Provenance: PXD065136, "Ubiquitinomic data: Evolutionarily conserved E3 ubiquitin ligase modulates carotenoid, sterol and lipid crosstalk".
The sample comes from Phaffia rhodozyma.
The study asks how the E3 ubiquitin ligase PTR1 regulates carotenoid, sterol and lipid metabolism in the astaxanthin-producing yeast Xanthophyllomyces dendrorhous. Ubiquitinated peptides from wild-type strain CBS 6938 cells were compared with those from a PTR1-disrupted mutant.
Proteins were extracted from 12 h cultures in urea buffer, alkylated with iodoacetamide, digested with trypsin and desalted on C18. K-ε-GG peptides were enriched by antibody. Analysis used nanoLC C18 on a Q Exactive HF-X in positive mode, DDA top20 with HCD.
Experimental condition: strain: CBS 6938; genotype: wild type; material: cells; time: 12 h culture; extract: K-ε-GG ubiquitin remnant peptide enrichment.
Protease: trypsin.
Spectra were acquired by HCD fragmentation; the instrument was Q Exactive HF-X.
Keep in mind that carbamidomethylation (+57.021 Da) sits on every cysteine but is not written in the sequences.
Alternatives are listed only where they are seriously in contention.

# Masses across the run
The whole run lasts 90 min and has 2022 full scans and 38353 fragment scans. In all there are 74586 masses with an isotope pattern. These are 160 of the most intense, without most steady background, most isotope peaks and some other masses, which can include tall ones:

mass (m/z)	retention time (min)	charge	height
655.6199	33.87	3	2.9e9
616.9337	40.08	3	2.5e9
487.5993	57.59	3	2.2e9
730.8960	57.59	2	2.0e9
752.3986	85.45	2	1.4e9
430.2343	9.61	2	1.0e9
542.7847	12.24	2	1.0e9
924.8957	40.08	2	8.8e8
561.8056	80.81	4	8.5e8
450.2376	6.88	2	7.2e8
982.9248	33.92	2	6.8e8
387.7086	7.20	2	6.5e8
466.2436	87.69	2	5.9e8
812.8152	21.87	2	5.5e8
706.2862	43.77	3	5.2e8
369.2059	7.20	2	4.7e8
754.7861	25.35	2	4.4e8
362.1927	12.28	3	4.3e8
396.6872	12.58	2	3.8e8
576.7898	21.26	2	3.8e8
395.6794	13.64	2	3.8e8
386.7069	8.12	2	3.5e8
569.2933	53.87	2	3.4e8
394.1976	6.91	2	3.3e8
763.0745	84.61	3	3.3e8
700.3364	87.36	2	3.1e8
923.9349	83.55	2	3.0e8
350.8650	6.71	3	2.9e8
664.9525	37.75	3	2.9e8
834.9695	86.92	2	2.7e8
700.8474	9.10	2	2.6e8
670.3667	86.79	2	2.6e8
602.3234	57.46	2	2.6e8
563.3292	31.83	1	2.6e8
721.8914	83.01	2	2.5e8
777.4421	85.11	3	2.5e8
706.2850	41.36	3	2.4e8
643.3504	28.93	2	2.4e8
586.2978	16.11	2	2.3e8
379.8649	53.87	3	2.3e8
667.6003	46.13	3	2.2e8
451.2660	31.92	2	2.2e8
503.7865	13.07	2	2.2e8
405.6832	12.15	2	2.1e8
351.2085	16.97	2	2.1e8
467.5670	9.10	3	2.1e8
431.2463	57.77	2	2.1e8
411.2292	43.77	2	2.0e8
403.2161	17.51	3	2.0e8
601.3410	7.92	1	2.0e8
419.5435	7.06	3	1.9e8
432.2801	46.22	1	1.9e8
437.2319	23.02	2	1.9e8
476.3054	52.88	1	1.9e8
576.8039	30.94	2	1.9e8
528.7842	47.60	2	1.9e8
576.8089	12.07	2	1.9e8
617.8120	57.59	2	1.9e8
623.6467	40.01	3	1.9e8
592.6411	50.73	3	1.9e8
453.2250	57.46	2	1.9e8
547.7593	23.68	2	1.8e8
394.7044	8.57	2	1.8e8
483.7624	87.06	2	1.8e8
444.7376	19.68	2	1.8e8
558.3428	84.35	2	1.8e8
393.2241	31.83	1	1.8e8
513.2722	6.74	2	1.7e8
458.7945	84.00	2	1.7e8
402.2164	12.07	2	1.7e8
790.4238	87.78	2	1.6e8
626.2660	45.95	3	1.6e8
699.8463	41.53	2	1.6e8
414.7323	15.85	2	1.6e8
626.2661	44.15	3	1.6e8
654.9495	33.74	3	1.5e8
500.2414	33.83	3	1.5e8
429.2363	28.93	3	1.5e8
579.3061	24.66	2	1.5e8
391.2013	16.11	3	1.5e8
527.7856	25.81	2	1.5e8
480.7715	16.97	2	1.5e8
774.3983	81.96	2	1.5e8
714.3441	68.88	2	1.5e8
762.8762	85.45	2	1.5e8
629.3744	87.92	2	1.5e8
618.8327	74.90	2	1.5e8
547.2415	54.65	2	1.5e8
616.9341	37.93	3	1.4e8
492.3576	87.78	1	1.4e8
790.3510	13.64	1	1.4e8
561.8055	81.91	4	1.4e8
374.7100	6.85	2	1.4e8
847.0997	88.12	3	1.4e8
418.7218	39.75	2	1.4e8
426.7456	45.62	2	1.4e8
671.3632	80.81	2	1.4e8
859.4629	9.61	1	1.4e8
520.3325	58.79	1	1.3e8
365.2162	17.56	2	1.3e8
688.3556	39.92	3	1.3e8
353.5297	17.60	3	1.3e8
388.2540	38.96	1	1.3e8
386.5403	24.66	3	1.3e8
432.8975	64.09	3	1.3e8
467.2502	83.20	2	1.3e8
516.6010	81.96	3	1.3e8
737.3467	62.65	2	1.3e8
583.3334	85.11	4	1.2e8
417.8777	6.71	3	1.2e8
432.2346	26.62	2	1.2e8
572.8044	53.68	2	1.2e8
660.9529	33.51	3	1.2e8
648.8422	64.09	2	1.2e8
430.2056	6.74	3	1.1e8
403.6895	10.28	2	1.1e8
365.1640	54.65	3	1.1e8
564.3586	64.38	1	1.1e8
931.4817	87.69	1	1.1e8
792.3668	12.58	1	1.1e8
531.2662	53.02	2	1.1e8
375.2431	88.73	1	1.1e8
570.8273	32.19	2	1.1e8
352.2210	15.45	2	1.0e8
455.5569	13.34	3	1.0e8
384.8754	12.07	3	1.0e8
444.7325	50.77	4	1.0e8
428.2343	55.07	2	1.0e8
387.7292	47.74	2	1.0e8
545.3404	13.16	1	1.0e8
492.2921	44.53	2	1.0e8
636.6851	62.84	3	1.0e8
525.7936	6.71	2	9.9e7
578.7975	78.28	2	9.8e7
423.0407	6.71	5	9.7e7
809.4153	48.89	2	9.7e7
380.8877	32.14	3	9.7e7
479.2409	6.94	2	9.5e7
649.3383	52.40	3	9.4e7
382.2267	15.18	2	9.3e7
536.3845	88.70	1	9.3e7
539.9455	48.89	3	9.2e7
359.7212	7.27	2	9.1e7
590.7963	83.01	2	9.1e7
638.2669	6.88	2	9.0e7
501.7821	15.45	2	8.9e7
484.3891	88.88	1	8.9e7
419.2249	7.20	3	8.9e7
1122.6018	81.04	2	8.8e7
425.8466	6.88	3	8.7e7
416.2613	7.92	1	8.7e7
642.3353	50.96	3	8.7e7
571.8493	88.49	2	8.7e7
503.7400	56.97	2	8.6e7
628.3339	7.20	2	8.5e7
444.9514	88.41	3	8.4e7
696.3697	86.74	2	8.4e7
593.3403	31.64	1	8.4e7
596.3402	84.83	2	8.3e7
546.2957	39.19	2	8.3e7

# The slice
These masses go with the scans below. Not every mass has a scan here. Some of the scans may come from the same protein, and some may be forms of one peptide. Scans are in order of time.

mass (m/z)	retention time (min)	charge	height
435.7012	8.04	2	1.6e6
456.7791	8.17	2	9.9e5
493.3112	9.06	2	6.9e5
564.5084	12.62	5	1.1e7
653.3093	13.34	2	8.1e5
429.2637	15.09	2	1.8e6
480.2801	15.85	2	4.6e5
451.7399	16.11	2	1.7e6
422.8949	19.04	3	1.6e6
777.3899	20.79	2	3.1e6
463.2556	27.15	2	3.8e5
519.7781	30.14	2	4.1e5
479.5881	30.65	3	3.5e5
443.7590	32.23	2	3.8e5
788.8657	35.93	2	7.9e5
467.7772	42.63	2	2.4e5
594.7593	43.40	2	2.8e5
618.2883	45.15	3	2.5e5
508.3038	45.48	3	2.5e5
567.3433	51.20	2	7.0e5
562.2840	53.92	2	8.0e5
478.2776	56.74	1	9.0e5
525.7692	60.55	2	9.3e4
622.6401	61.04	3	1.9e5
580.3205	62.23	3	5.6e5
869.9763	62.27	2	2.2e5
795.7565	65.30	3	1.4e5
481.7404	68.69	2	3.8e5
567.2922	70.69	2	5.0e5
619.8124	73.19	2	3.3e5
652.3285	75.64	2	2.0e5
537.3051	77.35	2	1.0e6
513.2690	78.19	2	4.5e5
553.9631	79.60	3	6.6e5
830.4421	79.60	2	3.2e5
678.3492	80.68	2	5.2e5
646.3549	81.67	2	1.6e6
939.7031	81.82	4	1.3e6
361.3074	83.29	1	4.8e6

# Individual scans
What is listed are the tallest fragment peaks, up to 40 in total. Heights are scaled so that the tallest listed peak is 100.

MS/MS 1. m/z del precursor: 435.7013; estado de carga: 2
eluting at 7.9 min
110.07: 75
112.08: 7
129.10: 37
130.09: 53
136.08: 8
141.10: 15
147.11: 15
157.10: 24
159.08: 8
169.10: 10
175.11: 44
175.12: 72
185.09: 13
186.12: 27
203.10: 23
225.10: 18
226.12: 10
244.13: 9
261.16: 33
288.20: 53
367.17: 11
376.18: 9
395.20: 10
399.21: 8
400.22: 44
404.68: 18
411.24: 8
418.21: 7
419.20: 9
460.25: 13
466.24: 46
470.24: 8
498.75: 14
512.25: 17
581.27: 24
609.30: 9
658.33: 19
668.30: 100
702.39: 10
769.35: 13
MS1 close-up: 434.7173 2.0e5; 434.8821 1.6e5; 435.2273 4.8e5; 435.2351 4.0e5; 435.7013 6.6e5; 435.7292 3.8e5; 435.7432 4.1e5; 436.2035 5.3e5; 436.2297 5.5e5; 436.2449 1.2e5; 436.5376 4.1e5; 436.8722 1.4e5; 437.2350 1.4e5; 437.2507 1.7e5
First choice: TTSDYQR - very strong
Protein: Sorbitol utilization protein sou2 (A0A0F7SK71, Phaffia rhodozyma)
Assignments: 136.08 [Y immonium]; 175.11 [a2]; 175.12 [y1]; 185.09 [b2-H2O]; 203.10 [b2]; 466.24 [y3]; 581.27 [y4]; 668.30 [y5]; 769.35 [y6]

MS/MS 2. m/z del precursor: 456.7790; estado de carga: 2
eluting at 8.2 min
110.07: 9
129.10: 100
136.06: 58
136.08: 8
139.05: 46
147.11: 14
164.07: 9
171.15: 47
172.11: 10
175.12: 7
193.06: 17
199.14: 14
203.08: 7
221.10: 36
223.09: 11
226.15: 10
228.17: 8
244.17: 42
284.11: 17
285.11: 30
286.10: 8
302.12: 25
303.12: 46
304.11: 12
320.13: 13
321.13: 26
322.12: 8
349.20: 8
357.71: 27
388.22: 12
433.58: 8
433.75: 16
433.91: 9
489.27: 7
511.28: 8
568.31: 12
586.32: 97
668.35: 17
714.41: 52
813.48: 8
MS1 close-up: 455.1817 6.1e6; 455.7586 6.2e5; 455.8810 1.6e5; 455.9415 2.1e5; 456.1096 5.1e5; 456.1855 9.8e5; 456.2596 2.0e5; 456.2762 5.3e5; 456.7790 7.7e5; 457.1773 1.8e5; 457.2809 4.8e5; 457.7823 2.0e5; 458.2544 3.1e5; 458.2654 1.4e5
First choice: VVKPTGPSK - strong
Protein: Large ribosomal subunit protein eL22 (A0A0F7SIC1, Phaffia rhodozyma)
Assignments: 129.10 [y1-H2O]; 147.11 [y1]; 171.15 [a2]; 199.14 [b2]; 349.20 [y7-NH3 2+]; 357.71 [y7 2+]; 388.22 [y4]; 489.27 [y5]; 568.31 [y6-H2O]; 586.32 [y6]; 714.41 [y7]; 813.48 [y8]

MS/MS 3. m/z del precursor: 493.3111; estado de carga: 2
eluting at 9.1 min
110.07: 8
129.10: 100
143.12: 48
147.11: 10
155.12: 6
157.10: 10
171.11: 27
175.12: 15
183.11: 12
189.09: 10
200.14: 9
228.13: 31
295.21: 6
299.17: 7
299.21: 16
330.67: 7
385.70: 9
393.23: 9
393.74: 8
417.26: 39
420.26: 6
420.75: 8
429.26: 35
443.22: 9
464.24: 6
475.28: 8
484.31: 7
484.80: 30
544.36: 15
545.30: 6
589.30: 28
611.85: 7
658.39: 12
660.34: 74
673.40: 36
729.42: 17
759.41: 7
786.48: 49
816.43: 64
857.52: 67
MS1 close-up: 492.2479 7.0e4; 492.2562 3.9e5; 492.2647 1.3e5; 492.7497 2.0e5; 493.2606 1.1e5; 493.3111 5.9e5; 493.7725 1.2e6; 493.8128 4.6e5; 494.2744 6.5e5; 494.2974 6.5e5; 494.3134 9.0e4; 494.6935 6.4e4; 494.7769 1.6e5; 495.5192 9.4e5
First choice: KAIEQLRK - very strong
Protein: Serine hydroxymethyltransferase (A0A0F7SJC7, Phaffia rhodozyma)
Assignments: 129.10 [y1-H2O]; 147.11 [y1]; 183.11 [b2-NH3]; 200.14 [b2]; 295.21 [b3-H2O]; 393.74 [y6 2+]; 420.26 [b7 2+]; 420.75 [y7-NH3 2+]; 429.26 [y7 2+]; 484.31 [parent-H2O 2+]; 484.80 [parent-NH3 2+]; 544.36 [y4]; 673.40 [y5]; 786.48 [y6]; 857.52 [y7]

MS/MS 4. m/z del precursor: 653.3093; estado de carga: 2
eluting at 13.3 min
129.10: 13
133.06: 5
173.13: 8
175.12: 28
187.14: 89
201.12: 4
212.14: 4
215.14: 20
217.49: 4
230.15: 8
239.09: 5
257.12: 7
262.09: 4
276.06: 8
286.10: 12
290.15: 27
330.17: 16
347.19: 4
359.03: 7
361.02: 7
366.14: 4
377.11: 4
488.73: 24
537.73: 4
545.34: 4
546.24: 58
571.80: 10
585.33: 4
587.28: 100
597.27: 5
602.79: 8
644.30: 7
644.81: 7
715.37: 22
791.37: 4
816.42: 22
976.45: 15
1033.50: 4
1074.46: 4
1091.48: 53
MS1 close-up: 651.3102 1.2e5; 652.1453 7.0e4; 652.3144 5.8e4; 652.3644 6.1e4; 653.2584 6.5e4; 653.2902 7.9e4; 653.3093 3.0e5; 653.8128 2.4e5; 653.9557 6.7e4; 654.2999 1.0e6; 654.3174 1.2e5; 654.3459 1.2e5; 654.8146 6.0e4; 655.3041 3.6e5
First choice: TIDCTKPAEDR - very strong
Protein: Large ribosomal subunit protein eL22 (A0A0F7SIC1, Phaffia rhodozyma)
Assignments: 175.12 [y1]; 187.14 [a2]; 212.14 [internal TK-H2O]; 215.14 [b2]; 230.15 [internal TK]; 262.09 [internal CT]; 276.06 [internal DC]; 290.15 [y2]; 330.17 [b3]; 377.11 [internal DCT]; 488.73 [y8 2+]; 537.73 [y9-NH3 2+]; 546.24 [y9 2+]; 587.28 [y5]; 602.79 [y10 2+]; 644.30 [parent-H2O 2+]; 644.81 [parent-H2O 2+ isotope]; 715.37 [y6]; 816.42 [y7]; 976.45 [y8]; 1074.46 [y9-NH3]; 1091.48 [y9]

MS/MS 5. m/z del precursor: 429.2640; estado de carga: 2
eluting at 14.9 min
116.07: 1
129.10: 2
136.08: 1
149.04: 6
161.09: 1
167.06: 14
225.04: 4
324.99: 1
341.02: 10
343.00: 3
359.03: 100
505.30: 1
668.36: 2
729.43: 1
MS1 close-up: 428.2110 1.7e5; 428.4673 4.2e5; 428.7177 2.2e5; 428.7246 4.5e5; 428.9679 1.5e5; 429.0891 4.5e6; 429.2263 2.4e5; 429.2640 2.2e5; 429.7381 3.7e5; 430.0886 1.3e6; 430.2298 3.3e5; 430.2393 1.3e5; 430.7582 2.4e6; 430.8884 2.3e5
First choice: KAIEQLR - weak
Protein: Serine hydroxymethyltransferase (A0A0F7SJC7, Phaffia rhodozyma), if the peptide is right
Assignments: 729.43 [y6]

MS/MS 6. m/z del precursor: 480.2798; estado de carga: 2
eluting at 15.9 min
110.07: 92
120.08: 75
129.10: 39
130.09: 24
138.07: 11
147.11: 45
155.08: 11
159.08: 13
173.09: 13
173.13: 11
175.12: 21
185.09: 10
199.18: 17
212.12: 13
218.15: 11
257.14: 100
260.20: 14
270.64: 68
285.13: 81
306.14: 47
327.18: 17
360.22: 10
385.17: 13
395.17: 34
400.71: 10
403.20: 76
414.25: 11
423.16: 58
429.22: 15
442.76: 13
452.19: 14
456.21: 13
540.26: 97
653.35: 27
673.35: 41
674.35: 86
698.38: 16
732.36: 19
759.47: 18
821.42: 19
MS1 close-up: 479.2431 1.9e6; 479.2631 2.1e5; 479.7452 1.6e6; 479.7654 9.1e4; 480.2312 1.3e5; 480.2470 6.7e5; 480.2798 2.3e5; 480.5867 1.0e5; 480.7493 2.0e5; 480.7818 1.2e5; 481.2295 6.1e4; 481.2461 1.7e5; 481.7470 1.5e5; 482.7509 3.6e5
First choice: EAGSK(gg)LLK - moderate
Protein: Serine hydroxymethyltransferase (A0A0F7SJC7, Phaffia rhodozyma), if the peptide is right
Assignments: 129.10 [y1-H2O]; 130.09 [y1-NH3]; 147.11 [y1]; 173.09 [a2]; 260.20 [y2]; 285.13 [b5-H2O 2+]; 759.47 [y6]
Likely also present: TGFIHGGNR, 2+, precursor 479.75. Ions: 159.08 [b2]; 175.12 [y1]; 306.14 [b3]; 403.20 [y4]; 540.26 [y5]; 653.35 [y6]

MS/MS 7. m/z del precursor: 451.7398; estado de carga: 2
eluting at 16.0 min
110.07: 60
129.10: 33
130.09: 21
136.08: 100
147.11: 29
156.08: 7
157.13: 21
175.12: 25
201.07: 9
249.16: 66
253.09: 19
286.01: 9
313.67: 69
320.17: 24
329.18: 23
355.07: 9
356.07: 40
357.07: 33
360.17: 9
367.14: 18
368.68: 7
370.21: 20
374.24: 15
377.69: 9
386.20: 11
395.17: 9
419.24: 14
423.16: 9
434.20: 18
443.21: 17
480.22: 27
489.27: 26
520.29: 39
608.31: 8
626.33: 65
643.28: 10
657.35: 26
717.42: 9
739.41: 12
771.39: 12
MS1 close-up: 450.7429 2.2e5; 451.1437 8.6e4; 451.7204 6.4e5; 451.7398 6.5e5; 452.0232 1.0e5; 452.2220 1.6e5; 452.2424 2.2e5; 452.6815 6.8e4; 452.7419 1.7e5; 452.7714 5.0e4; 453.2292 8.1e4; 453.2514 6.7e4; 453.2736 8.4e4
First choice: YLHDNIK - very strong
Protein: Large ribosomal subunit protein eL22 (A0A0F7SIC1, Phaffia rhodozyma)
Assignments: 110.07 [H immonium]; 129.10 [y1-H2O]; 130.09 [y1-NH3]; 136.08 [Y immonium]; 147.11 [y1]; 249.16 [a2]; 253.09 [internal HD]; 313.67 [y5 2+]; 367.14 [internal HDN]; 370.21 [y6 2+]; 374.24 [y3]; 480.22 [internal LHDN]; 489.27 [y4]; 608.31 [y5-H2O]; 626.33 [y5]; 643.28 [b5]; 739.41 [y6]
Likely also present: MNHTMLR, 2+, precursor 451.72. Ions: 175.12 [y1]; 419.24 [y3]; 520.29 [y4]; 657.35 [y5]; 771.39 [y6]

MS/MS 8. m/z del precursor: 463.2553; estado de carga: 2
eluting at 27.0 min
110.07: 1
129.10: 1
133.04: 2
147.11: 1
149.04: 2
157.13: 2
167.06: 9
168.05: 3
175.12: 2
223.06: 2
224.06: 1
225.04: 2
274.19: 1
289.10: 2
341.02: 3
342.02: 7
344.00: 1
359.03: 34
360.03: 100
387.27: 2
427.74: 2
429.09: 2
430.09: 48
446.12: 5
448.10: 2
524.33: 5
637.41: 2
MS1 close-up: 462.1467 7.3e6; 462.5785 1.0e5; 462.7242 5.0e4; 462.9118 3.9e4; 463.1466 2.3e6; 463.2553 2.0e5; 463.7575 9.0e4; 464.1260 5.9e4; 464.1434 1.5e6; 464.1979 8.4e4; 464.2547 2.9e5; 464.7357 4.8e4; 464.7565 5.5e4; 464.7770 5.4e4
First choice: AGCIHLVR - strong
Protein: Sorbitol utilization protein sou2 (A0A0F7SK71, Phaffia rhodozyma)
Assignments: 110.07 [H immonium]; 133.04 [C(cam) immonium]; 175.12 [y1]; 274.19 [y2]; 289.10 [b3]; 387.27 [y3]; 427.74 [y7 2+]; 524.33 [y4]; 637.41 [y5]

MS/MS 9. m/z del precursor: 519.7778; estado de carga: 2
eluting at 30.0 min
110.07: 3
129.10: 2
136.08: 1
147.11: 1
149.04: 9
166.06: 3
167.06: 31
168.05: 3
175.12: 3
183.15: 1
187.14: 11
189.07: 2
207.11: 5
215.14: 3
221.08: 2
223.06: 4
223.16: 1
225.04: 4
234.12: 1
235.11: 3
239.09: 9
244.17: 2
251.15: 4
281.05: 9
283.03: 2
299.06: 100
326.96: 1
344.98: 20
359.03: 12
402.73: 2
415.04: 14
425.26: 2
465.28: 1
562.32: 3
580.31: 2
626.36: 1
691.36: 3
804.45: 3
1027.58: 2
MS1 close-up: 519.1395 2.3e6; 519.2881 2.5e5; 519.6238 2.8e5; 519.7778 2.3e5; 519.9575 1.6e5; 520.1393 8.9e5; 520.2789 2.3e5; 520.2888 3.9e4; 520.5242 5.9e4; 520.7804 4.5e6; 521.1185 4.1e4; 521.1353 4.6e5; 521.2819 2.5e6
First choice: SFLEHHLR - strong
Protein: Cystathionine beta-lyase (A0A0F7SJU0, Phaffia rhodozyma)
Assignments: 110.07 [H immonium]; 175.12 [y1]; 207.11 [a2]; 235.11 [b2]; 402.73 [y6 2+]; 425.26 [y3]; 562.32 [y4]; 691.36 [y5]; 804.45 [y6]

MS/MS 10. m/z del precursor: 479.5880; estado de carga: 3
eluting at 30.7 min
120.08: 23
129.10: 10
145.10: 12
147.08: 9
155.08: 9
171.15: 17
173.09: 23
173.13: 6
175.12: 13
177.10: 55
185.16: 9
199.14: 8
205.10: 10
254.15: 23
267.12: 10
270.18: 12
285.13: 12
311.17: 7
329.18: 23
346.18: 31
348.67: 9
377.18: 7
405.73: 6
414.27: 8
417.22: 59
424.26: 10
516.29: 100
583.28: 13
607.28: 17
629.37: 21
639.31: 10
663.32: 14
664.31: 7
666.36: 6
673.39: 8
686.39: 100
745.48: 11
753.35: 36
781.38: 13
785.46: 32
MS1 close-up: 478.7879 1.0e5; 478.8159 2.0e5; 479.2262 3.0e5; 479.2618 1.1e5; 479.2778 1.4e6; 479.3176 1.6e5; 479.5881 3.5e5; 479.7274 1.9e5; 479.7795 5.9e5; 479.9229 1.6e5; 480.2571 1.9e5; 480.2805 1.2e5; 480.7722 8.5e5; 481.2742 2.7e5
First choice: VVASGK(gg)DSYQLR - strong
Protein: Large ribosomal subunit protein eL22 (A0A0F7SIC1, Phaffia rhodozyma)
Assignments: 171.15 [a2]; 175.12 [y1]; 199.14 [b2]; 270.18 [b3]; 666.36 [y5]; 781.38 [y6]
Likely also present: ATVGIVAGGGR, 2+, precursor 479.28. Ions: 173.09 [b2]; 329.18 [b4]; 346.18 [y4]; 417.22 [y5]; 516.29 [y6]; 629.37 [y7]; 686.39 [y8]; 785.46 [y9]

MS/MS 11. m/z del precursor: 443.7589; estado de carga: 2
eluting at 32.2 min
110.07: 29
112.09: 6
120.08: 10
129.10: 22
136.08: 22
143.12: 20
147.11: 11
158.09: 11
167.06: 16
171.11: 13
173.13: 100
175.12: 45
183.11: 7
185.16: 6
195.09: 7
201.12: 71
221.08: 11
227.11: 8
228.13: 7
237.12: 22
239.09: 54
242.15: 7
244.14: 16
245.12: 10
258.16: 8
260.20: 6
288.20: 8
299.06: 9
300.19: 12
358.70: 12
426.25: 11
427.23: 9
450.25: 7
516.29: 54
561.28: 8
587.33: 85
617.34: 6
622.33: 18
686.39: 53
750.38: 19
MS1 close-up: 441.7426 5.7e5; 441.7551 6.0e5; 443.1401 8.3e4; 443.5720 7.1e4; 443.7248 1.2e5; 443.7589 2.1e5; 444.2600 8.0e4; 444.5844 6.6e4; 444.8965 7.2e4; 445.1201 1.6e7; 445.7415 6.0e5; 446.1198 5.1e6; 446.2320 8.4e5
First choice: SLVAGVNAR - very strong
Protein: Cystathionine beta-lyase (A0A0F7SJU0, Phaffia rhodozyma)
Assignments: 112.09 [R-NH3 immonium]; 143.12 [internal VA-CO]; 158.09 [y1-NH3]; 171.11 [internal VA]; 173.13 [a2]; 175.12 [y1]; 183.11 [b2-H2O]; 201.12 [b2]; 228.13 [internal VAG]; 300.19 [b3]; 516.29 [y5]; 587.33 [y6]; 686.39 [y7]

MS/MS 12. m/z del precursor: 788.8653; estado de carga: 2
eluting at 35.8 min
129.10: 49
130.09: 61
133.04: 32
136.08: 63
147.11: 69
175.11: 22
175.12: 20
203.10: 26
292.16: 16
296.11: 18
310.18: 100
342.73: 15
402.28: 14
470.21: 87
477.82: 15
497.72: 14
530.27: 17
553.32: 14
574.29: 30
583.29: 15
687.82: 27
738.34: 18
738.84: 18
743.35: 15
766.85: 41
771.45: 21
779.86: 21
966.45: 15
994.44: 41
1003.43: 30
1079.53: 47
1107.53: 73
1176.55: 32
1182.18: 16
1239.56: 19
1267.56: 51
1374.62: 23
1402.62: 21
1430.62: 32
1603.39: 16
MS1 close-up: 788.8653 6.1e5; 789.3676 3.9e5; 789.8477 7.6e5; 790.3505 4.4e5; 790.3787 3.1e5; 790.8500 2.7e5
First choice: TTGTGRPCYICYK - very strong
Protein: VPS4-associated protein 1 (A0A0F7SKH6, Phaffia rhodozyma)
Assignments: 129.10 [y1-H2O]; 130.09 [y1-NH3]; 133.04 [C(cam) immonium]; 136.08 [Y immonium]; 147.11 [y1]; 175.11 [a2]; 203.10 [b2]; 292.16 [y2-H2O]; 310.18 [y2]; 470.21 [y3]; 497.72 [b9 2+]; 574.29 [b6]; 583.29 [y4]; 687.82 [y11 2+]; 738.34 [y12 2+]; 738.84 [y12 2+ isotope]; 779.86 [parent-H2O 2+]; 966.45 [a9]; 994.44 [b9]; 1003.43 [y7]; 1079.53 [a10]; 1107.53 [b10]; 1239.56 [a11]; 1267.56 [b11]; 1374.62 [y11]; 1402.62 [a12]; 1430.62 [b12]

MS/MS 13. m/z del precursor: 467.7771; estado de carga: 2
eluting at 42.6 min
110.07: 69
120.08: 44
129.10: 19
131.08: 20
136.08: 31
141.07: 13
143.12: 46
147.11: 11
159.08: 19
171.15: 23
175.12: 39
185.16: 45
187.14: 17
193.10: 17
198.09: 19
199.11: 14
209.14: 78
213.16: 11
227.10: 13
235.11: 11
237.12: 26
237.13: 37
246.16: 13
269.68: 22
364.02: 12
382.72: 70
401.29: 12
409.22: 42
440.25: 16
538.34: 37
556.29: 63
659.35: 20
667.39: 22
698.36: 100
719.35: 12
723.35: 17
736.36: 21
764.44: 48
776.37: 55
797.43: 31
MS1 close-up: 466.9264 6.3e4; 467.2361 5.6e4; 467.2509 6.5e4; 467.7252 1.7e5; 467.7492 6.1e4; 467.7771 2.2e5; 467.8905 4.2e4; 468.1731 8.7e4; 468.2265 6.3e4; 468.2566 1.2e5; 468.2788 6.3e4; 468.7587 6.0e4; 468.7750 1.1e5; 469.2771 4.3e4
First choice: GLPEHLIR - strong
Protein: Cystathionine beta-lyase (A0A0F7SJU0, Phaffia rhodozyma)
Assignments: 110.07 [H immonium]; 143.12 [a2]; 175.12 [y1]; 269.68 [y4 2+]; 382.72 [y6 2+]; 401.29 [y3]; 538.34 [y4]; 667.39 [y5]; 764.44 [y6]
Likely also present: GTGYFYAR, 2+, precursor 467.73. Ions: 159.08 [b2]; 246.16 [y2]; 409.22 [y3]; 556.29 [y4]; 719.35 [y5]; 776.37 [y6]

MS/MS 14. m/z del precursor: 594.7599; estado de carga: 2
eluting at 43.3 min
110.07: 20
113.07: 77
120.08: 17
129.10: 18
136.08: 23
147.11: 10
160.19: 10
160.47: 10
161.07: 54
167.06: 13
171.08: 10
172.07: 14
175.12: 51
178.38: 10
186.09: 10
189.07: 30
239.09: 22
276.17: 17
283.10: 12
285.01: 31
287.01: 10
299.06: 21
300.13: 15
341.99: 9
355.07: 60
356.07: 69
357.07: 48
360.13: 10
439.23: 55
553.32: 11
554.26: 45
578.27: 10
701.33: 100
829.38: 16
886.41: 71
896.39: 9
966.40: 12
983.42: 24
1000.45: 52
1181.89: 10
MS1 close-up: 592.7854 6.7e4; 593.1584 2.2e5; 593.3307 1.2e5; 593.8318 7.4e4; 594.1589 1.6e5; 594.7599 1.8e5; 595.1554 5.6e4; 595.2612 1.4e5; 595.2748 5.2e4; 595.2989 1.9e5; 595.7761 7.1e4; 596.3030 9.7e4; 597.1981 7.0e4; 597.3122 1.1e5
First choice: GMNGQFDYTR - very strong
Protein: Cystathionine beta-lyase (A0A0F7SJU0, Phaffia rhodozyma)
Assignments: 120.08 [F immonium]; 136.08 [Y immonium]; 161.07 [a2]; 172.07 [internal NG]; 175.12 [y1]; 186.09 [internal GQ]; 189.07 [b2]; 276.17 [y2]; 300.13 [internal NGQ]; 360.13 [b4]; 439.23 [y3]; 554.26 [y4]; 701.33 [y5]; 829.38 [y6]; 886.41 [y7]; 983.42 [y8-NH3]; 1000.45 [y8]

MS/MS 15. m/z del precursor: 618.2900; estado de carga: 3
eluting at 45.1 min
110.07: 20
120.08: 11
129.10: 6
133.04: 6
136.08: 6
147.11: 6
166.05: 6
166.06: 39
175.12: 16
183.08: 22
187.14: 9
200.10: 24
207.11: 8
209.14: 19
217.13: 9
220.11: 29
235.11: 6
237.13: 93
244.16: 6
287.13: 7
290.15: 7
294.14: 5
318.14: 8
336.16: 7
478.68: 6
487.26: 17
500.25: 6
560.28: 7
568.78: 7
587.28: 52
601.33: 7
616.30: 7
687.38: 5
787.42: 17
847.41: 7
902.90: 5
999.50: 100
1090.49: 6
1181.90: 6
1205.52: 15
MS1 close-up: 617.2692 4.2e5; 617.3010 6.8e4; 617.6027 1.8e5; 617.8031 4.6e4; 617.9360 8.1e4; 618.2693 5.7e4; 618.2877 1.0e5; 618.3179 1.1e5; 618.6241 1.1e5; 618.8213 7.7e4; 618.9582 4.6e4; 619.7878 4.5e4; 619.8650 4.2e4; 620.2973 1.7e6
Compared with scan 4, the neutral mass is about 547.24 Da heavier. Shared peaks include scan 4's y1, y2 and y5.
First choice: AQSFTIDCTK(gg)PAEDR - very strong
Protein: Large ribosomal subunit protein eL22 (A0A0F7SIC1, Phaffia rhodozyma)
Assignments: 120.08 [F immonium]; 133.04 [C(cam) immonium]; 175.12 [y1]; 183.08 [b2-NH3]; 200.10 [b2]; 287.13 [b3]; 290.15 [y2]; 294.14 [y5 2+]; 318.14 [internal SFT-H2O]; 336.16 [internal SFT]; 587.28 [y5]; 1090.49 [y8]; 1205.52 [y9]

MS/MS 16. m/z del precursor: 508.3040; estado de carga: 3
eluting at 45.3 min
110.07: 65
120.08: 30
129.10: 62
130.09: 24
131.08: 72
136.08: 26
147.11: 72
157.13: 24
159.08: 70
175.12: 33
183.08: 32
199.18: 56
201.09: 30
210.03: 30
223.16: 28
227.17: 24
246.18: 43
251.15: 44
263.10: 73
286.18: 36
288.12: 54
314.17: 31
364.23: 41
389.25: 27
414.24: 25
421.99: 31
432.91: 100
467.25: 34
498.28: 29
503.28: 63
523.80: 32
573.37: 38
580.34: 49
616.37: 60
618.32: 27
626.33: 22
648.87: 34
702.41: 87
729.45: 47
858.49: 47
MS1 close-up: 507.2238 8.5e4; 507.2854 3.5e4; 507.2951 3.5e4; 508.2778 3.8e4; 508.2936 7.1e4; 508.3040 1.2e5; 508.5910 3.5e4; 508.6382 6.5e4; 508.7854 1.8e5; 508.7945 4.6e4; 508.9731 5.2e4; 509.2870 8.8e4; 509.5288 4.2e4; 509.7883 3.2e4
First choice: LIHLLLGHQHSVR - very strong
Protein: Cdc4 and related F-box and WD-40 proteins (A0A0F7SGH1, Phaffia rhodozyma)
Assignments: 110.07 [H immonium]; 175.12 [y1]; 199.18 [a2]; 227.17 [b2]; 364.23 [b3]; 432.91 [y11 3+]; 467.25 [y8 2+]; 498.28 [y4]; 523.80 [y9 2+]; 580.34 [y10 2+]; 626.33 [y5]; 648.87 [y11 2+]
Likely also present: SAELIGEAVK, 2+, precursor 508.78. Ions: 147.11 [y1]; 159.08 [b2]; 246.18 [y2]; 288.12 [b3]; 503.28 [y5]; 616.37 [y6]; 729.45 [y7]; 858.49 [y8]

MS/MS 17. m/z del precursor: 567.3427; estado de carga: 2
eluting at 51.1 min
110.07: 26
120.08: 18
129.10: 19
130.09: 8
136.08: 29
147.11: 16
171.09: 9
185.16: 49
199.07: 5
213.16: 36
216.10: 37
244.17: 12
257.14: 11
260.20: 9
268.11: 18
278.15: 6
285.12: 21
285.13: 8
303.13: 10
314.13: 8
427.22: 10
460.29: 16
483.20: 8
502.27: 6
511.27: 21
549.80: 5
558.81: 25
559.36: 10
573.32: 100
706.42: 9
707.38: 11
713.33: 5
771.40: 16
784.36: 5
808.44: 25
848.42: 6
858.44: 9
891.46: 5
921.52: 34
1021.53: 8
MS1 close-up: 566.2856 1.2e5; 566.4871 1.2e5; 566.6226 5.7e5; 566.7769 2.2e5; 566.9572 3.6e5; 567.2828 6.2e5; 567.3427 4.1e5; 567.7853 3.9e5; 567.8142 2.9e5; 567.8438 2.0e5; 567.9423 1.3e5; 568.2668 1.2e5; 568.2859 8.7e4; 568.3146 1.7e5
First choice: IVITSTTALSK - strong
Protein: Large ribosomal subunit protein eL22 (A0A0F7SIC1, Phaffia rhodozyma)
Assignments: 129.10 [y1-H2O]; 130.09 [y1-NH3]; 147.11 [y1]; 185.16 [a2]; 213.16 [b2]; 808.44 [y8]; 921.52 [y9]

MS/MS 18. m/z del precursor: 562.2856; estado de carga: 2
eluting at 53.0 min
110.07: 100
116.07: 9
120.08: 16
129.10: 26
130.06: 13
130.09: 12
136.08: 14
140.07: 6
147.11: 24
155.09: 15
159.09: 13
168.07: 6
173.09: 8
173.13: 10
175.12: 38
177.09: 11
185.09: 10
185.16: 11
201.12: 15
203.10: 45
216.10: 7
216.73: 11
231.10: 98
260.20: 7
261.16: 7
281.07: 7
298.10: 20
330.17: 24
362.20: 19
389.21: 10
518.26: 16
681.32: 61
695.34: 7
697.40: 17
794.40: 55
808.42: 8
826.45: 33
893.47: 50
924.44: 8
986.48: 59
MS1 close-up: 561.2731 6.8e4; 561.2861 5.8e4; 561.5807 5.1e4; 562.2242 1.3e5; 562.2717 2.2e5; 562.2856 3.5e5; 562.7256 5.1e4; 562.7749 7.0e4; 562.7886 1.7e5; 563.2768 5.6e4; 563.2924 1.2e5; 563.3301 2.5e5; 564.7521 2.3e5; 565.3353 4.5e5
First choice: TEVLYEVDR - very strong
Protein: Prolyl 4-hydroxylase, alpha subunit (A0A0F7STM6, Phaffia rhodozyma)
Assignments: 136.08 [Y immonium]; 175.12 [y1]; 203.10 [a2]; 231.10 [b2]; 330.17 [b3]; 389.21 [y3]; 518.26 [y4]; 681.32 [y5]; 794.40 [y6]; 893.47 [y7]

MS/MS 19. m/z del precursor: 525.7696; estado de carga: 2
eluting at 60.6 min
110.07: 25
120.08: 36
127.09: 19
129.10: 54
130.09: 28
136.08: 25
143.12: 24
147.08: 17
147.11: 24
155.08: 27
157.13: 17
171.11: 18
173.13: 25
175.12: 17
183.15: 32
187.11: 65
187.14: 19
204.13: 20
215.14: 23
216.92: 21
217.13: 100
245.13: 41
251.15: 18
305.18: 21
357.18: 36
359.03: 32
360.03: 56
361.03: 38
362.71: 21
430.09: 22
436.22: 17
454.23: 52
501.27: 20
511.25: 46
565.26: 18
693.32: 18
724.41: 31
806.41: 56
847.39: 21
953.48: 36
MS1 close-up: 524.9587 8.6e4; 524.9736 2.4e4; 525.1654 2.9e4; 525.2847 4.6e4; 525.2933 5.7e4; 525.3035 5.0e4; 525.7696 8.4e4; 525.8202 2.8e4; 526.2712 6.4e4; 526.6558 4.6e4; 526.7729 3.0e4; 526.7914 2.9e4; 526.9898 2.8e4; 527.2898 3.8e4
First choice: PFLQEMTGK - very strong
Protein: Sm protein F (A0A0F7SEM1, Phaffia rhodozyma)
Assignments: 120.08 [F immonium]; 129.10 [y1-H2O]; 130.09 [y1-NH3]; 147.11 [y1]; 187.11 [y2-NH3]; 204.13 [y2]; 217.13 [a2]; 245.13 [b2]; 305.18 [y3]; 436.22 [y4]; 565.26 [y5]; 693.32 [y6]; 806.41 [y7]; 953.48 [y8]

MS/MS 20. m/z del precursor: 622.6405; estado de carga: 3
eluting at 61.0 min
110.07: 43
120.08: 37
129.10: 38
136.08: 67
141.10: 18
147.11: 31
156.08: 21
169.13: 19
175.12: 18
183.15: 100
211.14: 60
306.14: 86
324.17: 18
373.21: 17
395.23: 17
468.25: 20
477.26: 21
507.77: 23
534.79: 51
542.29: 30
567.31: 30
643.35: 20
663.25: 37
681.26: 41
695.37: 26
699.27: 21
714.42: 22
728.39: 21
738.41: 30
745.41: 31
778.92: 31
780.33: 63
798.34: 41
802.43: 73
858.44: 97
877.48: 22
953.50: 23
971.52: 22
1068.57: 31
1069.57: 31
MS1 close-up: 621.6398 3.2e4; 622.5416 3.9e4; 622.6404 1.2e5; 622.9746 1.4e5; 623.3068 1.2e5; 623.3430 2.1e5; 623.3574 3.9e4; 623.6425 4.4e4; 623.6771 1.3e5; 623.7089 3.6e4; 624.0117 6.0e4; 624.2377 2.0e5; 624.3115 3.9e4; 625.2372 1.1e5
First choice: DQHGSSSVPIYQTATFK - very strong
Protein: Cystathionine beta-lyase (A0A0F7SJU0, Phaffia rhodozyma)
Assignments: 110.07 [H immonium]; 120.08 [F immonium]; 129.10 [y1-H2O]; 136.08 [Y immonium]; 147.11 [y1]; 183.15 [internal PI-CO]; 211.14 [internal PI]; 395.23 [y3]; 477.26 [y8-H2O 2+]; 534.79 [y9 2+]; 567.31 [y5]; 681.26 [b7-H2O]; 695.37 [y6]; 699.27 [b7]; 780.33 [b8-H2O]; 798.34 [b8]; 858.44 [y7]; 953.50 [y8-H2O]; 971.52 [y8]; 1068.57 [y9]; 1069.57 [y9 isotope]

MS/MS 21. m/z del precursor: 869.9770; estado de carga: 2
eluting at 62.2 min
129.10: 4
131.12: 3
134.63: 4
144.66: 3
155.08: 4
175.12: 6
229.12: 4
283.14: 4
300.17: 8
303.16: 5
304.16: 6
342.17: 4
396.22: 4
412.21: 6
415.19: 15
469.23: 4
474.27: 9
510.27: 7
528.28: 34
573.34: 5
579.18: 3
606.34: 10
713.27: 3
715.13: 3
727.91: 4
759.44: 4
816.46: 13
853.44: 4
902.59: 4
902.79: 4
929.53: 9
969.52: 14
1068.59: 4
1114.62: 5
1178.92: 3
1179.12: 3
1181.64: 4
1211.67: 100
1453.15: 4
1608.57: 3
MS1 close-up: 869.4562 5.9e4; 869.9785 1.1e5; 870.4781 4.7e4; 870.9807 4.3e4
First choice: IDGK(gg)PGQLGSVVGIER - very strong
Protein: Large ribosomal subunit protein eL22 (A0A0F7SIC1, Phaffia rhodozyma)
Assignments: 155.08 [internal PG]; 175.12 [y1]; 229.12 [b2]; 283.14 [internal PGQ]; 300.17 [internal GK(gg)]; 304.16 [y2]; 396.22 [internal PGQL]; 415.19 [internal DGK(gg)]; 474.27 [y4]; 510.27 [b4-H2O]; 528.28 [b4]; 573.34 [y5]; 606.34 [y12 2+]; 759.44 [y7]; 816.46 [y8]; 929.53 [y9]; 1114.62 [y11]; 1211.67 [y12]

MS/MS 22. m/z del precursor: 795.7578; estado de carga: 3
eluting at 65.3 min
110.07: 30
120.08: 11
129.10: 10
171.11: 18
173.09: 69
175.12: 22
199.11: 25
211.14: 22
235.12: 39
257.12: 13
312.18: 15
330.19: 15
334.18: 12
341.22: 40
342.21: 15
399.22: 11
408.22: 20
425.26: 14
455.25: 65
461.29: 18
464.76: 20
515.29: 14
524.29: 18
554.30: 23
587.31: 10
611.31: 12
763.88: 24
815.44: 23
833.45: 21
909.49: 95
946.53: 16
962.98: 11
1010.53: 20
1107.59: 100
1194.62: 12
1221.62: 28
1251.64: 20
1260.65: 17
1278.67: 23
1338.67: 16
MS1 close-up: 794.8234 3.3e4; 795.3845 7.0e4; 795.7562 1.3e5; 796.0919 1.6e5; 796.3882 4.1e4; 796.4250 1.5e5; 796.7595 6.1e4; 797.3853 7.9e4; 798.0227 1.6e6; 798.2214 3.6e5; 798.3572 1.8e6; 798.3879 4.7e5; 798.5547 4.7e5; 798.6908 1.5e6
First choice: HPLLPSSTLTSGSPTPSNSVLHR - very strong
Protein: FOG: WD40 repeat (A0A0F7SP28, Phaffia rhodozyma)
Assignments: 110.07 [H immonium]; 171.11 [internal PT-CO]; 175.12 [y1]; 199.11 [internal PT]; 211.14 [internal PL]; 235.12 [b2]; 312.18 [y2]; 330.19 [b3-H2O]; 408.22 [b8-H2O 2+]; 425.26 [y3]; 455.25 [y8 2+]; 461.29 [b4]; 464.76 [b9-H2O 2+]; 515.29 [b10-H2O 2+]; 524.29 [b10 2+]; 554.30 [y10 2+]; 587.31 [b12-H2O 2+]; 815.44 [b8-H2O]; 833.45 [b8]; 909.49 [y8]; 946.53 [b9]; 962.98 [y19 2+]; 1010.53 [y9]; 1107.59 [y10]; 1194.62 [y11]; 1251.64 [y12]; 1260.65 [b13-H2O]; 1278.67 [b13]; 1338.67 [y13]

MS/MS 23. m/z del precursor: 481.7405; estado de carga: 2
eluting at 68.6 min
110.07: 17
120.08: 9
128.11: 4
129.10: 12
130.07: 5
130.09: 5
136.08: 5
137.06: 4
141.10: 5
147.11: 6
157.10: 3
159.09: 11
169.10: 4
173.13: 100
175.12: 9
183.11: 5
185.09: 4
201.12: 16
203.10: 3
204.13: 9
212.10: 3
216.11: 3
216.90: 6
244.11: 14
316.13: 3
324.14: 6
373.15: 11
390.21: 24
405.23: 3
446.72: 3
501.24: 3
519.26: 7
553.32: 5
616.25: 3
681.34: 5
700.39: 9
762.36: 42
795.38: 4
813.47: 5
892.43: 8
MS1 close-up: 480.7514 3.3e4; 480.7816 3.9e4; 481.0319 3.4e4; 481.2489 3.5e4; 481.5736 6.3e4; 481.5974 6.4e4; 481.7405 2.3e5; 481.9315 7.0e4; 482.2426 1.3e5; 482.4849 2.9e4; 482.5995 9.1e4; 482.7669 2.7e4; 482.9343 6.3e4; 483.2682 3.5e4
First choice: TVGWEWGK - very strong
Protein: FOG: WD40 repeat (A0A0F7SP28, Phaffia rhodozyma)
Assignments: 129.10 [y1-H2O]; 130.09 [y1-NH3]; 147.11 [y1]; 157.10 [internal VG]; 159.09 [W immonium]; 173.13 [a2]; 183.11 [b2-H2O]; 201.12 [b2]; 204.13 [y2]; 216.11 [internal GW-CO]; 244.11 [internal GW]; 316.13 [internal WE]; 373.15 [internal GWE]; 390.21 [y3]; 501.24 [y4-H2O]; 519.26 [y4]; 762.36 [y6]

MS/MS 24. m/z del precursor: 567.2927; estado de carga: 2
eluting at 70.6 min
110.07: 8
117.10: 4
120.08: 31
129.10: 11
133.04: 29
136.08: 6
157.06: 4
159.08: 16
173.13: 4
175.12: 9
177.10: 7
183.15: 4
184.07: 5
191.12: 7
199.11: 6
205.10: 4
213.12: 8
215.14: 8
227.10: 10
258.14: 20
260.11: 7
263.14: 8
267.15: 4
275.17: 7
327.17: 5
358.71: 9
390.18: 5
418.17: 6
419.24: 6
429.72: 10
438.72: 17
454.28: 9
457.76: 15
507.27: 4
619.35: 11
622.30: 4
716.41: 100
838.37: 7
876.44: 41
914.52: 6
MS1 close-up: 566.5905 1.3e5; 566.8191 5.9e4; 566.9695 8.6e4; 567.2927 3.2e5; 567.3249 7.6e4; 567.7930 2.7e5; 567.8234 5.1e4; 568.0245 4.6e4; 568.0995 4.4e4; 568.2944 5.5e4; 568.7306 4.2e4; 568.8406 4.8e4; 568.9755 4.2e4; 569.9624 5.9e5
First choice: TGVCPSLRPF - very strong
Protein: aminodeoxychorismate synthase (A0A0F7SSB3, Phaffia rhodozyma)
Assignments: 120.08 [F immonium]; 133.04 [C(cam) immonium]; 159.08 [b2]; 258.14 [b3]; 260.11 [internal VC]; 263.14 [y2]; 358.71 [y6 2+]; 390.18 [a4]; 418.17 [b4]; 419.24 [y3]; 429.72 [y7-H2O 2+]; 438.72 [y7 2+]; 454.28 [internal PSLR]; 619.35 [y5]; 716.41 [y6]; 876.44 [y7]

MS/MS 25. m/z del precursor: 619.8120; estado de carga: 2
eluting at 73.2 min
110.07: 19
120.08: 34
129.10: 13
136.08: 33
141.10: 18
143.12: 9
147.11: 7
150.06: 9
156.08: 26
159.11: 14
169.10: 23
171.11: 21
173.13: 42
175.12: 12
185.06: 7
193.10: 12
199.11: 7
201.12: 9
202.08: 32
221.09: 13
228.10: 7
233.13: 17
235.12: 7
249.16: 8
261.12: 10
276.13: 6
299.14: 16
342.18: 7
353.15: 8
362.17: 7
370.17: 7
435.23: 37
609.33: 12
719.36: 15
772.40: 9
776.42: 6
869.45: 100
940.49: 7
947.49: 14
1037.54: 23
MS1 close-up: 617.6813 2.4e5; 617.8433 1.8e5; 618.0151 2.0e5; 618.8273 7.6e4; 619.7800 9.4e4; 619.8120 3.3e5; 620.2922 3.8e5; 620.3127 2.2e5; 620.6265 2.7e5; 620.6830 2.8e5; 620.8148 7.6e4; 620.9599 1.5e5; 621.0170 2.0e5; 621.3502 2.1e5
First choice: SNPAPYSSFLR - very strong
Protein: aminodeoxychorismate synthase (A0A0F7SSB3, Phaffia rhodozyma)
Assignments: 120.08 [F immonium]; 136.08 [Y immonium]; 141.10 [internal PA-CO]; 169.10 [internal PA]; 175.12 [y1]; 185.06 [b2-NH3]; 202.08 [b2]; 233.13 [internal PY-CO]; 261.12 [internal PY]; 299.14 [b3]; 342.18 [a4]; 353.15 [b4-NH3]; 370.17 [b4]; 435.23 [y7 2+]; 609.33 [y5]; 772.40 [y6]; 869.45 [y7]; 940.49 [y8]; 1037.54 [y9]

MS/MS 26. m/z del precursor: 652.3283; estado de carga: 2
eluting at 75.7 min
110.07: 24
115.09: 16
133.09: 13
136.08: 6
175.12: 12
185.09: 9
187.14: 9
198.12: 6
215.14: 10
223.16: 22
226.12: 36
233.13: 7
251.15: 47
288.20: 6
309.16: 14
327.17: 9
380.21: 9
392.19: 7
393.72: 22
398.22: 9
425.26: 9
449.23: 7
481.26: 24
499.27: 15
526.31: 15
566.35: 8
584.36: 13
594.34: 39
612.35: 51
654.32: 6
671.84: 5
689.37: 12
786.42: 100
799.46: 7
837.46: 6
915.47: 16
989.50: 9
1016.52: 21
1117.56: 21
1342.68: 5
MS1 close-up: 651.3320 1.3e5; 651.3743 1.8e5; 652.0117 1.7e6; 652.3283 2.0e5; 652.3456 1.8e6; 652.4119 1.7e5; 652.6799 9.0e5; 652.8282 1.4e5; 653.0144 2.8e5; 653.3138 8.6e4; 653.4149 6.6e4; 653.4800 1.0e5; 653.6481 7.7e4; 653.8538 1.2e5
First choice: DM(ox)EIVAGFLHR - weak / WSSRVDGGNGIR - very weak
Protein: Serine hydroxymethyltransferase (A0A0F7SJC7, Phaffia rhodozyma), if the peptide is right
Assignments for the leading candidate: 110.07 [H immonium]; 175.12 [y1]; 425.26 [y3]; 799.46 [y7]
Likely also present: HLFTIPQTTEPYTHLR, 3+, precursor 652.01. Ions: 251.15 [b2]; 288.20 [y2]; 398.22 [b3]; 499.27 [b4]; 526.31 [y4]; 612.35 [b5]; 689.37 [y5]; 786.42 [y6]; 837.46 [b7]; 915.47 [y7]; 1016.52 [y8]; 1117.56 [y9]; 1342.68 [y11]

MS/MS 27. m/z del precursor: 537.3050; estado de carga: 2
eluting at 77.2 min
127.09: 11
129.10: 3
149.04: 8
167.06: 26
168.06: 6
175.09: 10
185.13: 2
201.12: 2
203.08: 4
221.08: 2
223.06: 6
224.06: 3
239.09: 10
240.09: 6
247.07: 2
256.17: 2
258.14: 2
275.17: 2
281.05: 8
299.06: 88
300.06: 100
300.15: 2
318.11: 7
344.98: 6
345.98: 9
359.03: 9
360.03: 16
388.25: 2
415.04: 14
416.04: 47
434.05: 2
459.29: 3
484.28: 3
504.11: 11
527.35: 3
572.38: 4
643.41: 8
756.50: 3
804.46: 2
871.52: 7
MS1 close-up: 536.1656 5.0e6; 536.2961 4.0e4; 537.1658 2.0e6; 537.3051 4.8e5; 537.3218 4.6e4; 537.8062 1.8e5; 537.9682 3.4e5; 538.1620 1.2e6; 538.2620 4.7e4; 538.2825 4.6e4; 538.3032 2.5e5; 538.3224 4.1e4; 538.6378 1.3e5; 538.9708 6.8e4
First choice: AMDIALALQK - strong
Protein: Serine hydroxymethyltransferase (A0A0F7SJC7, Phaffia rhodozyma)
Assignments: 129.10 [y1-H2O]; 175.09 [a2]; 203.08 [b2]; 258.14 [y2-NH3]; 275.17 [y2]; 318.11 [b3]; 388.25 [y3]; 459.29 [y4]; 572.38 [y5]; 643.41 [y6]; 756.50 [y7]; 871.52 [y8]

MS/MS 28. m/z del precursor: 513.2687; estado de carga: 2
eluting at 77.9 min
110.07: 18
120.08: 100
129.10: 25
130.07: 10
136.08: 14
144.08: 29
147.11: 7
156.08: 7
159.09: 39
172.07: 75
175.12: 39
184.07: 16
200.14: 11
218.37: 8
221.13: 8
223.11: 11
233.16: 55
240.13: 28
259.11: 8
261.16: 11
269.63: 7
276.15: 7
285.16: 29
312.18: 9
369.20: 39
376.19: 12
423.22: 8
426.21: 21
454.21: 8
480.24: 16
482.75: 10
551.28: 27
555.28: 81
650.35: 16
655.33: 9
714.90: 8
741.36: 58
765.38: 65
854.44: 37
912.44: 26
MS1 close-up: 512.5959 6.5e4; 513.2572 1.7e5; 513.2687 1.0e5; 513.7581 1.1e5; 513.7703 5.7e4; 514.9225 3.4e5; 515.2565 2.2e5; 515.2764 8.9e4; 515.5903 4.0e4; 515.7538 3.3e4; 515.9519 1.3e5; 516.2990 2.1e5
First choice: IFDVAGFEK - very strong
Protein: Large ribosomal subunit protein eL22 (A0A0F7SIC1, Phaffia rhodozyma)
Assignments: 120.08 [F immonium]; 129.10 [y1-H2O]; 147.11 [y1]; 233.16 [a2]; 261.16 [b2]; 276.15 [y2]; 376.19 [b3]; 423.22 [y3]; 480.24 [y4]; 551.28 [y5]; 650.35 [y6]; 765.38 [y7]; 912.44 [y8]

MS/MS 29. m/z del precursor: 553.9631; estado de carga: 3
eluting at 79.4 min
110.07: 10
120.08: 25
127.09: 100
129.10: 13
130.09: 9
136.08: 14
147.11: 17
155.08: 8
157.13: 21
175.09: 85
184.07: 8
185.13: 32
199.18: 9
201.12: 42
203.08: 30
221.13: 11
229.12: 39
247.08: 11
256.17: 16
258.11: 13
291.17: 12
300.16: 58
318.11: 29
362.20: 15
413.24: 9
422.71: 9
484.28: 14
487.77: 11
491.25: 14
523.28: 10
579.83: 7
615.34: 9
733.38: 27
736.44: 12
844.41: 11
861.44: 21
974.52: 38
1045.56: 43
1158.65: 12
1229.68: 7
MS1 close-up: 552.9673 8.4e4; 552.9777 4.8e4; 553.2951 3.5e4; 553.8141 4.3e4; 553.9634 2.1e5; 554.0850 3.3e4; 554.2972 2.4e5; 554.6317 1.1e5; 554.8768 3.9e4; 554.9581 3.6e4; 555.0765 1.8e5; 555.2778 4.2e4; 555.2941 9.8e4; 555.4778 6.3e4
Relative to scan 27, this peptide measures about 586.27 Da heavier. Shared peaks include scan 27's b2 and b3. Moved by the same mass: that scan's y2 to 861.44 (y7 here), y3 to 974.52 (y8 here), y4 to 1045.56 (y9 here), y5 to 1158.65 (y10 here), y6 to 1229.68 (y11 here).
First choice: AMDIALALQK(gg)EAGSK - very strong
Protein: Serine hydroxymethyltransferase (A0A0F7SJC7, Phaffia rhodozyma)
Assignments: 129.10 [y1-H2O]; 130.09 [y1-NH3]; 147.11 [y1]; 157.13 [internal IA-CO]; 175.09 [a2]; 185.13 [internal IA]; 201.12 [internal DI-CO]; 203.08 [b2]; 229.12 [internal DI]; 247.08 [internal MD]; 256.17 [internal ALA]; 258.11 [internal EAG]; 291.17 [y3]; 300.16 [internal DIA]; 318.11 [b3]; 362.20 [y4]; 413.24 [internal DIAL]; 422.71 [y7-NH3 2+]; 487.77 [y8 2+]; 491.25 [y5]; 523.28 [y9 2+]; 579.83 [y10 2+]; 615.34 [y11 2+]; 733.38 [y6]; 844.41 [y7-NH3]; 861.44 [y7]; 974.52 [y8]; 1045.56 [y9]; 1158.65 [y10]; 1229.68 [y11]

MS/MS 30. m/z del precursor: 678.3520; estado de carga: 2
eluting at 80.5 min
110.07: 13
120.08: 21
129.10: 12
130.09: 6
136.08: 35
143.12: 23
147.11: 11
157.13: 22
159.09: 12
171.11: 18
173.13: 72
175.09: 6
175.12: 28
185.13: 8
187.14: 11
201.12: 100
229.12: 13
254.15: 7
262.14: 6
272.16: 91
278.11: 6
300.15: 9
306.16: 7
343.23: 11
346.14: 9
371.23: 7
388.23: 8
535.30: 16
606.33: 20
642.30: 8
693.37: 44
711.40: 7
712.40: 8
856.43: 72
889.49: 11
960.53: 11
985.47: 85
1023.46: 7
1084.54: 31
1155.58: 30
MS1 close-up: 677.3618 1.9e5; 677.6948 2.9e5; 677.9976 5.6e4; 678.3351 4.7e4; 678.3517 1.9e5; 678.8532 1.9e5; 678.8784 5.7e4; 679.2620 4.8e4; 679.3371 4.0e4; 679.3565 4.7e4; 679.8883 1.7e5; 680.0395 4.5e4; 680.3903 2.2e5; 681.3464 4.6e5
First choice: SLAVEYSAFNVR - very strong
Protein: Sorbitol utilization protein sou2 (A0A0F7SK71, Phaffia rhodozyma)
Assignments: 120.08 [F immonium]; 136.08 [Y immonium]; 143.12 [internal AV-CO]; 157.13 [internal LA-CO]; 171.11 [internal AV]; 173.13 [a2]; 175.12 [y1]; 185.13 [internal LA]; 201.12 [b2]; 229.12 [internal VE]; 254.15 [b3-H2O]; 272.16 [b3]; 300.15 [internal AVE]; 343.23 [a4]; 371.23 [b4]; 388.23 [y3]; 535.30 [y4]; 606.33 [y5]; 693.37 [y6]; 856.43 [y7]; 985.47 [y8]; 1084.54 [y9]; 1155.58 [y10]

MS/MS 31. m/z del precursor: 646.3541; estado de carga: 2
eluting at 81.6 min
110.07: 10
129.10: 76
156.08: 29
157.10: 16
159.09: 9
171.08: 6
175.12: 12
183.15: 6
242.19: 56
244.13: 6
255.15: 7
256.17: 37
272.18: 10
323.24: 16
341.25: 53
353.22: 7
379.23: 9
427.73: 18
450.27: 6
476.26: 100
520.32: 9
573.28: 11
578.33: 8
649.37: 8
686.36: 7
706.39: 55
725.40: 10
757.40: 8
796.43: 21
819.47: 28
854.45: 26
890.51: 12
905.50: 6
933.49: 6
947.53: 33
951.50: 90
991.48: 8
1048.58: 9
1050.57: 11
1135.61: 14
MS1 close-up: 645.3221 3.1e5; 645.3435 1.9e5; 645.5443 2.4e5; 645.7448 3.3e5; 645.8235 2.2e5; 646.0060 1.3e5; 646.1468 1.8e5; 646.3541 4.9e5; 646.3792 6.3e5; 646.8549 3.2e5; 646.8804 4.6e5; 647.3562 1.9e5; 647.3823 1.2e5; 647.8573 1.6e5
First choice: GVSTGALGEVFVR - very strong
Protein: Sm protein F (A0A0F7SEM1, Phaffia rhodozyma)
Assignments: 129.10 [a2]; 157.10 [b2]; 175.12 [y1]; 244.13 [b3]; 520.32 [y4]; 649.37 [y5]; 706.39 [y6]; 819.47 [y7]; 890.51 [y8]; 947.53 [y9]; 1048.58 [y10]; 1135.61 [y11]

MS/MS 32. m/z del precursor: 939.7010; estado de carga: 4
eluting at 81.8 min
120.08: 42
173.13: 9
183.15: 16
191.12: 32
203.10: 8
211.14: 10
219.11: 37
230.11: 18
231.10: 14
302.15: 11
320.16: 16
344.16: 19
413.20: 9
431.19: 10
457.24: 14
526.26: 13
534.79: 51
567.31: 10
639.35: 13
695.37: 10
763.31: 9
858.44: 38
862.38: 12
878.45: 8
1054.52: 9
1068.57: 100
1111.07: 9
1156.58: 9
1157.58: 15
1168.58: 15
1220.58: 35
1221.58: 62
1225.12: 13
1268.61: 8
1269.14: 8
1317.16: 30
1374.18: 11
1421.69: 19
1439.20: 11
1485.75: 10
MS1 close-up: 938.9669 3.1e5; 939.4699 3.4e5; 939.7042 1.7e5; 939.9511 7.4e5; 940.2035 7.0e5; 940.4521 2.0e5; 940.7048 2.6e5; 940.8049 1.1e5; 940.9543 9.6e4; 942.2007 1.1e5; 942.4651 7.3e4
Relative to scan 20, this peptide measures about 1889.88 Da heavier. Shared peaks include scan 20's y5, y6, y7, y9 and y9 2+.
First choice: FATECATVENPSLDLK(gg)DQHGSSSVPIYQTATFK - strong
Protein: Cystathionine beta-lyase (A0A0F7SJU0, Phaffia rhodozyma)
Assignments: 120.08 [F immonium]; 183.15 [internal PI-CO]; 191.12 [a2]; 203.10 [internal TE-CO]; 211.14 [internal PI]; 219.11 [b2]; 230.11 [internal QT]; 231.10 [internal TE]; 302.15 [b3-H2O]; 320.16 [b3]; 413.20 [internal PSLD]; 431.19 [b4-H2O]; 534.79 [y9 2+]; 567.31 [y5]; 695.37 [y6]; 763.31 [b7-H2O]; 858.44 [y7]; 862.38 [b8-H2O]; 878.45 [y23 3+]; 1054.52 [y18 2+]; 1068.57 [y9]; 1111.07 [y19 2+]; 1168.58 [y20 2+]; 1225.12 [y21 2+]; 1317.16 [y23 2+]; 1374.18 [y24 2+]; 1485.75 [y14]

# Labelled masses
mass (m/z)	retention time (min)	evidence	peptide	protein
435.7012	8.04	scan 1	TTSDYQR	Sorbitol utilization protein sou2 (A0A0F7SK71)
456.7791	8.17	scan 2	VVKPTGPSK	Large ribosomal subunit protein eL22 (A0A0F7SIC1)
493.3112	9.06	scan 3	KAIEQLRK	Serine hydroxymethyltransferase (A0A0F7SJC7)
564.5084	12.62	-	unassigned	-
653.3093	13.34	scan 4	TIDCTKPAEDR	Large ribosomal subunit protein eL22 (A0A0F7SIC1)
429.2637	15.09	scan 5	KAIEQLR (uncertain)	Serine hydroxymethyltransferase (A0A0F7SJC7), if the peptide is right
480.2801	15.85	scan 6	EAGSK(gg)LLK (uncertain)	Serine hydroxymethyltransferase (A0A0F7SJC7), if the peptide is right
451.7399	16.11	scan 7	YLHDNIK	Large ribosomal subunit protein eL22 (A0A0F7SIC1)
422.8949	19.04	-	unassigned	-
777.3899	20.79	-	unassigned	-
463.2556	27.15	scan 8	AGCIHLVR	Sorbitol utilization protein sou2 (A0A0F7SK71)
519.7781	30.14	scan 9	SFLEHHLR	Cystathionine beta-lyase (A0A0F7SJU0)
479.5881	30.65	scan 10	VVASGK(gg)DSYQLR	Large ribosomal subunit protein eL22 (A0A0F7SIC1)
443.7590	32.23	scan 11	SLVAGVNAR	Cystathionine beta-lyase (A0A0F7SJU0)
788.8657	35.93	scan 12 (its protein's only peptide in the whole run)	TTGTGRPCYICYK	VPS4-associated protein 1 (A0A0F7SKH6) (rests on one peptide)
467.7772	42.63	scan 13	GLPEHLIR	Cystathionine beta-lyase (A0A0F7SJU0)
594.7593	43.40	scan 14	GMNGQFDYTR	Cystathionine beta-lyase (A0A0F7SJU0)
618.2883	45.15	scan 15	AQSFTIDCTK(gg)PAEDR	Large ribosomal subunit protein eL22 (A0A0F7SIC1)
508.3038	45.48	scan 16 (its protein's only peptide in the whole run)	LIHLLLGHQHSVR	Cdc4 and related F-box and WD-40 proteins (A0A0F7SGH1) (rests on one peptide)
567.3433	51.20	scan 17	IVITSTTALSK	Large ribosomal subunit protein eL22 (A0A0F7SIC1)
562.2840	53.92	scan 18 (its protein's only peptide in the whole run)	TEVLYEVDR	Prolyl 4-hydroxylase, alpha subunit (A0A0F7STM6) (rests on one peptide)
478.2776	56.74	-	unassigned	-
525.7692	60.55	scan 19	PFLQEMTGK	Sm protein F (A0A0F7SEM1)
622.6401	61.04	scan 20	DQHGSSSVPIYQTATFK	Cystathionine beta-lyase (A0A0F7SJU0)
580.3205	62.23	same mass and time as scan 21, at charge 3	IDGK(gg)PGQLGSVVGIER	Large ribosomal subunit protein eL22 (A0A0F7SIC1)
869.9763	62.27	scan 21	IDGK(gg)PGQLGSVVGIER	Large ribosomal subunit protein eL22 (A0A0F7SIC1)
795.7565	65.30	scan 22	HPLLPSSTLTSGSPTPSNSVLHR	FOG: WD40 repeat (A0A0F7SP28)
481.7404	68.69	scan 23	TVGWEWGK	FOG: WD40 repeat (A0A0F7SP28)
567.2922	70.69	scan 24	TGVCPSLRPF	aminodeoxychorismate synthase (A0A0F7SSB3)
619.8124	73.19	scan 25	SNPAPYSSFLR	aminodeoxychorismate synthase (A0A0F7SSB3)
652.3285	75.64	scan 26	DM(ox)EIVAGFLHR (uncertain)	Serine hydroxymethyltransferase (A0A0F7SJC7), if the peptide is right
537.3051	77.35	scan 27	AMDIALALQK	Serine hydroxymethyltransferase (A0A0F7SJC7)
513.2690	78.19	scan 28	IFDVAGFEK	Large ribosomal subunit protein eL22 (A0A0F7SIC1)
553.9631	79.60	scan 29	AMDIALALQK(gg)EAGSK	Serine hydroxymethyltransferase (A0A0F7SJC7)
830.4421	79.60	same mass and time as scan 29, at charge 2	AMDIALALQK(gg)EAGSK	Serine hydroxymethyltransferase (A0A0F7SJC7)
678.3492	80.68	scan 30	SLAVEYSAFNVR	Sorbitol utilization protein sou2 (A0A0F7SK71)
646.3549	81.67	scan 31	GVSTGALGEVFVR	Sm protein F (A0A0F7SEM1)
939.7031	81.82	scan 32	FATECATVENPSLDLK(gg)DQHGSSSVPIYQTATFK	Cystathionine beta-lyase (A0A0F7SJU0)
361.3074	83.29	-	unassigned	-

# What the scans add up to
- Scans 1, 8 and 30: 3 peptides of Sorbitol utilization protein sou2 (A0A0F7SK71, Phaffia rhodozyma). These scans cover residues 5-11 and 187-206 of its 274 residues.
- Scans 2, 4, 7, 10, 15, 17, 21 and 28: 8 peptides of Large ribosomal subunit protein eL22 (A0A0F7SIC1, Phaffia rhodozyma). These scans cover residues 4-12, 14-60, 66-76 and 98-109 of its 130 residues.
- Scans 3, 27 and 29: 3 peptides of Serine hydroxymethyltransferase (A0A0F7SJC7, Phaffia rhodozyma). These scans cover residues 444-458 and 476-483 of its 507 residues. Scans 5, 6 and 26 may belong here too.
- Scans 9, 11, 13, 14, 20 and 32: 6 peptides of Cystathionine beta-lyase (A0A0F7SJU0, Phaffia rhodozyma). These scans cover residues 31-73, 80-87, 379-386 and 736-744 of its 905 residues.
- Scans 19 and 31: 2 peptides of Sm protein F (A0A0F7SEM1, Phaffia rhodozyma). These scans cover residues 10-18 and 54-66 of its 89 residues.
- Scans 22 and 23: 2 peptides of FOG: WD40 repeat (A0A0F7SP28, Phaffia rhodozyma). These scans cover residues 106-128 and 571-578 of its 1514 residues.
- Scans 24 and 25: 2 peptides of aminodeoxychorismate synthase (A0A0F7SSB3, Phaffia rhodozyma). These scans cover residues 536-545 and 620-630 of its 850 residues.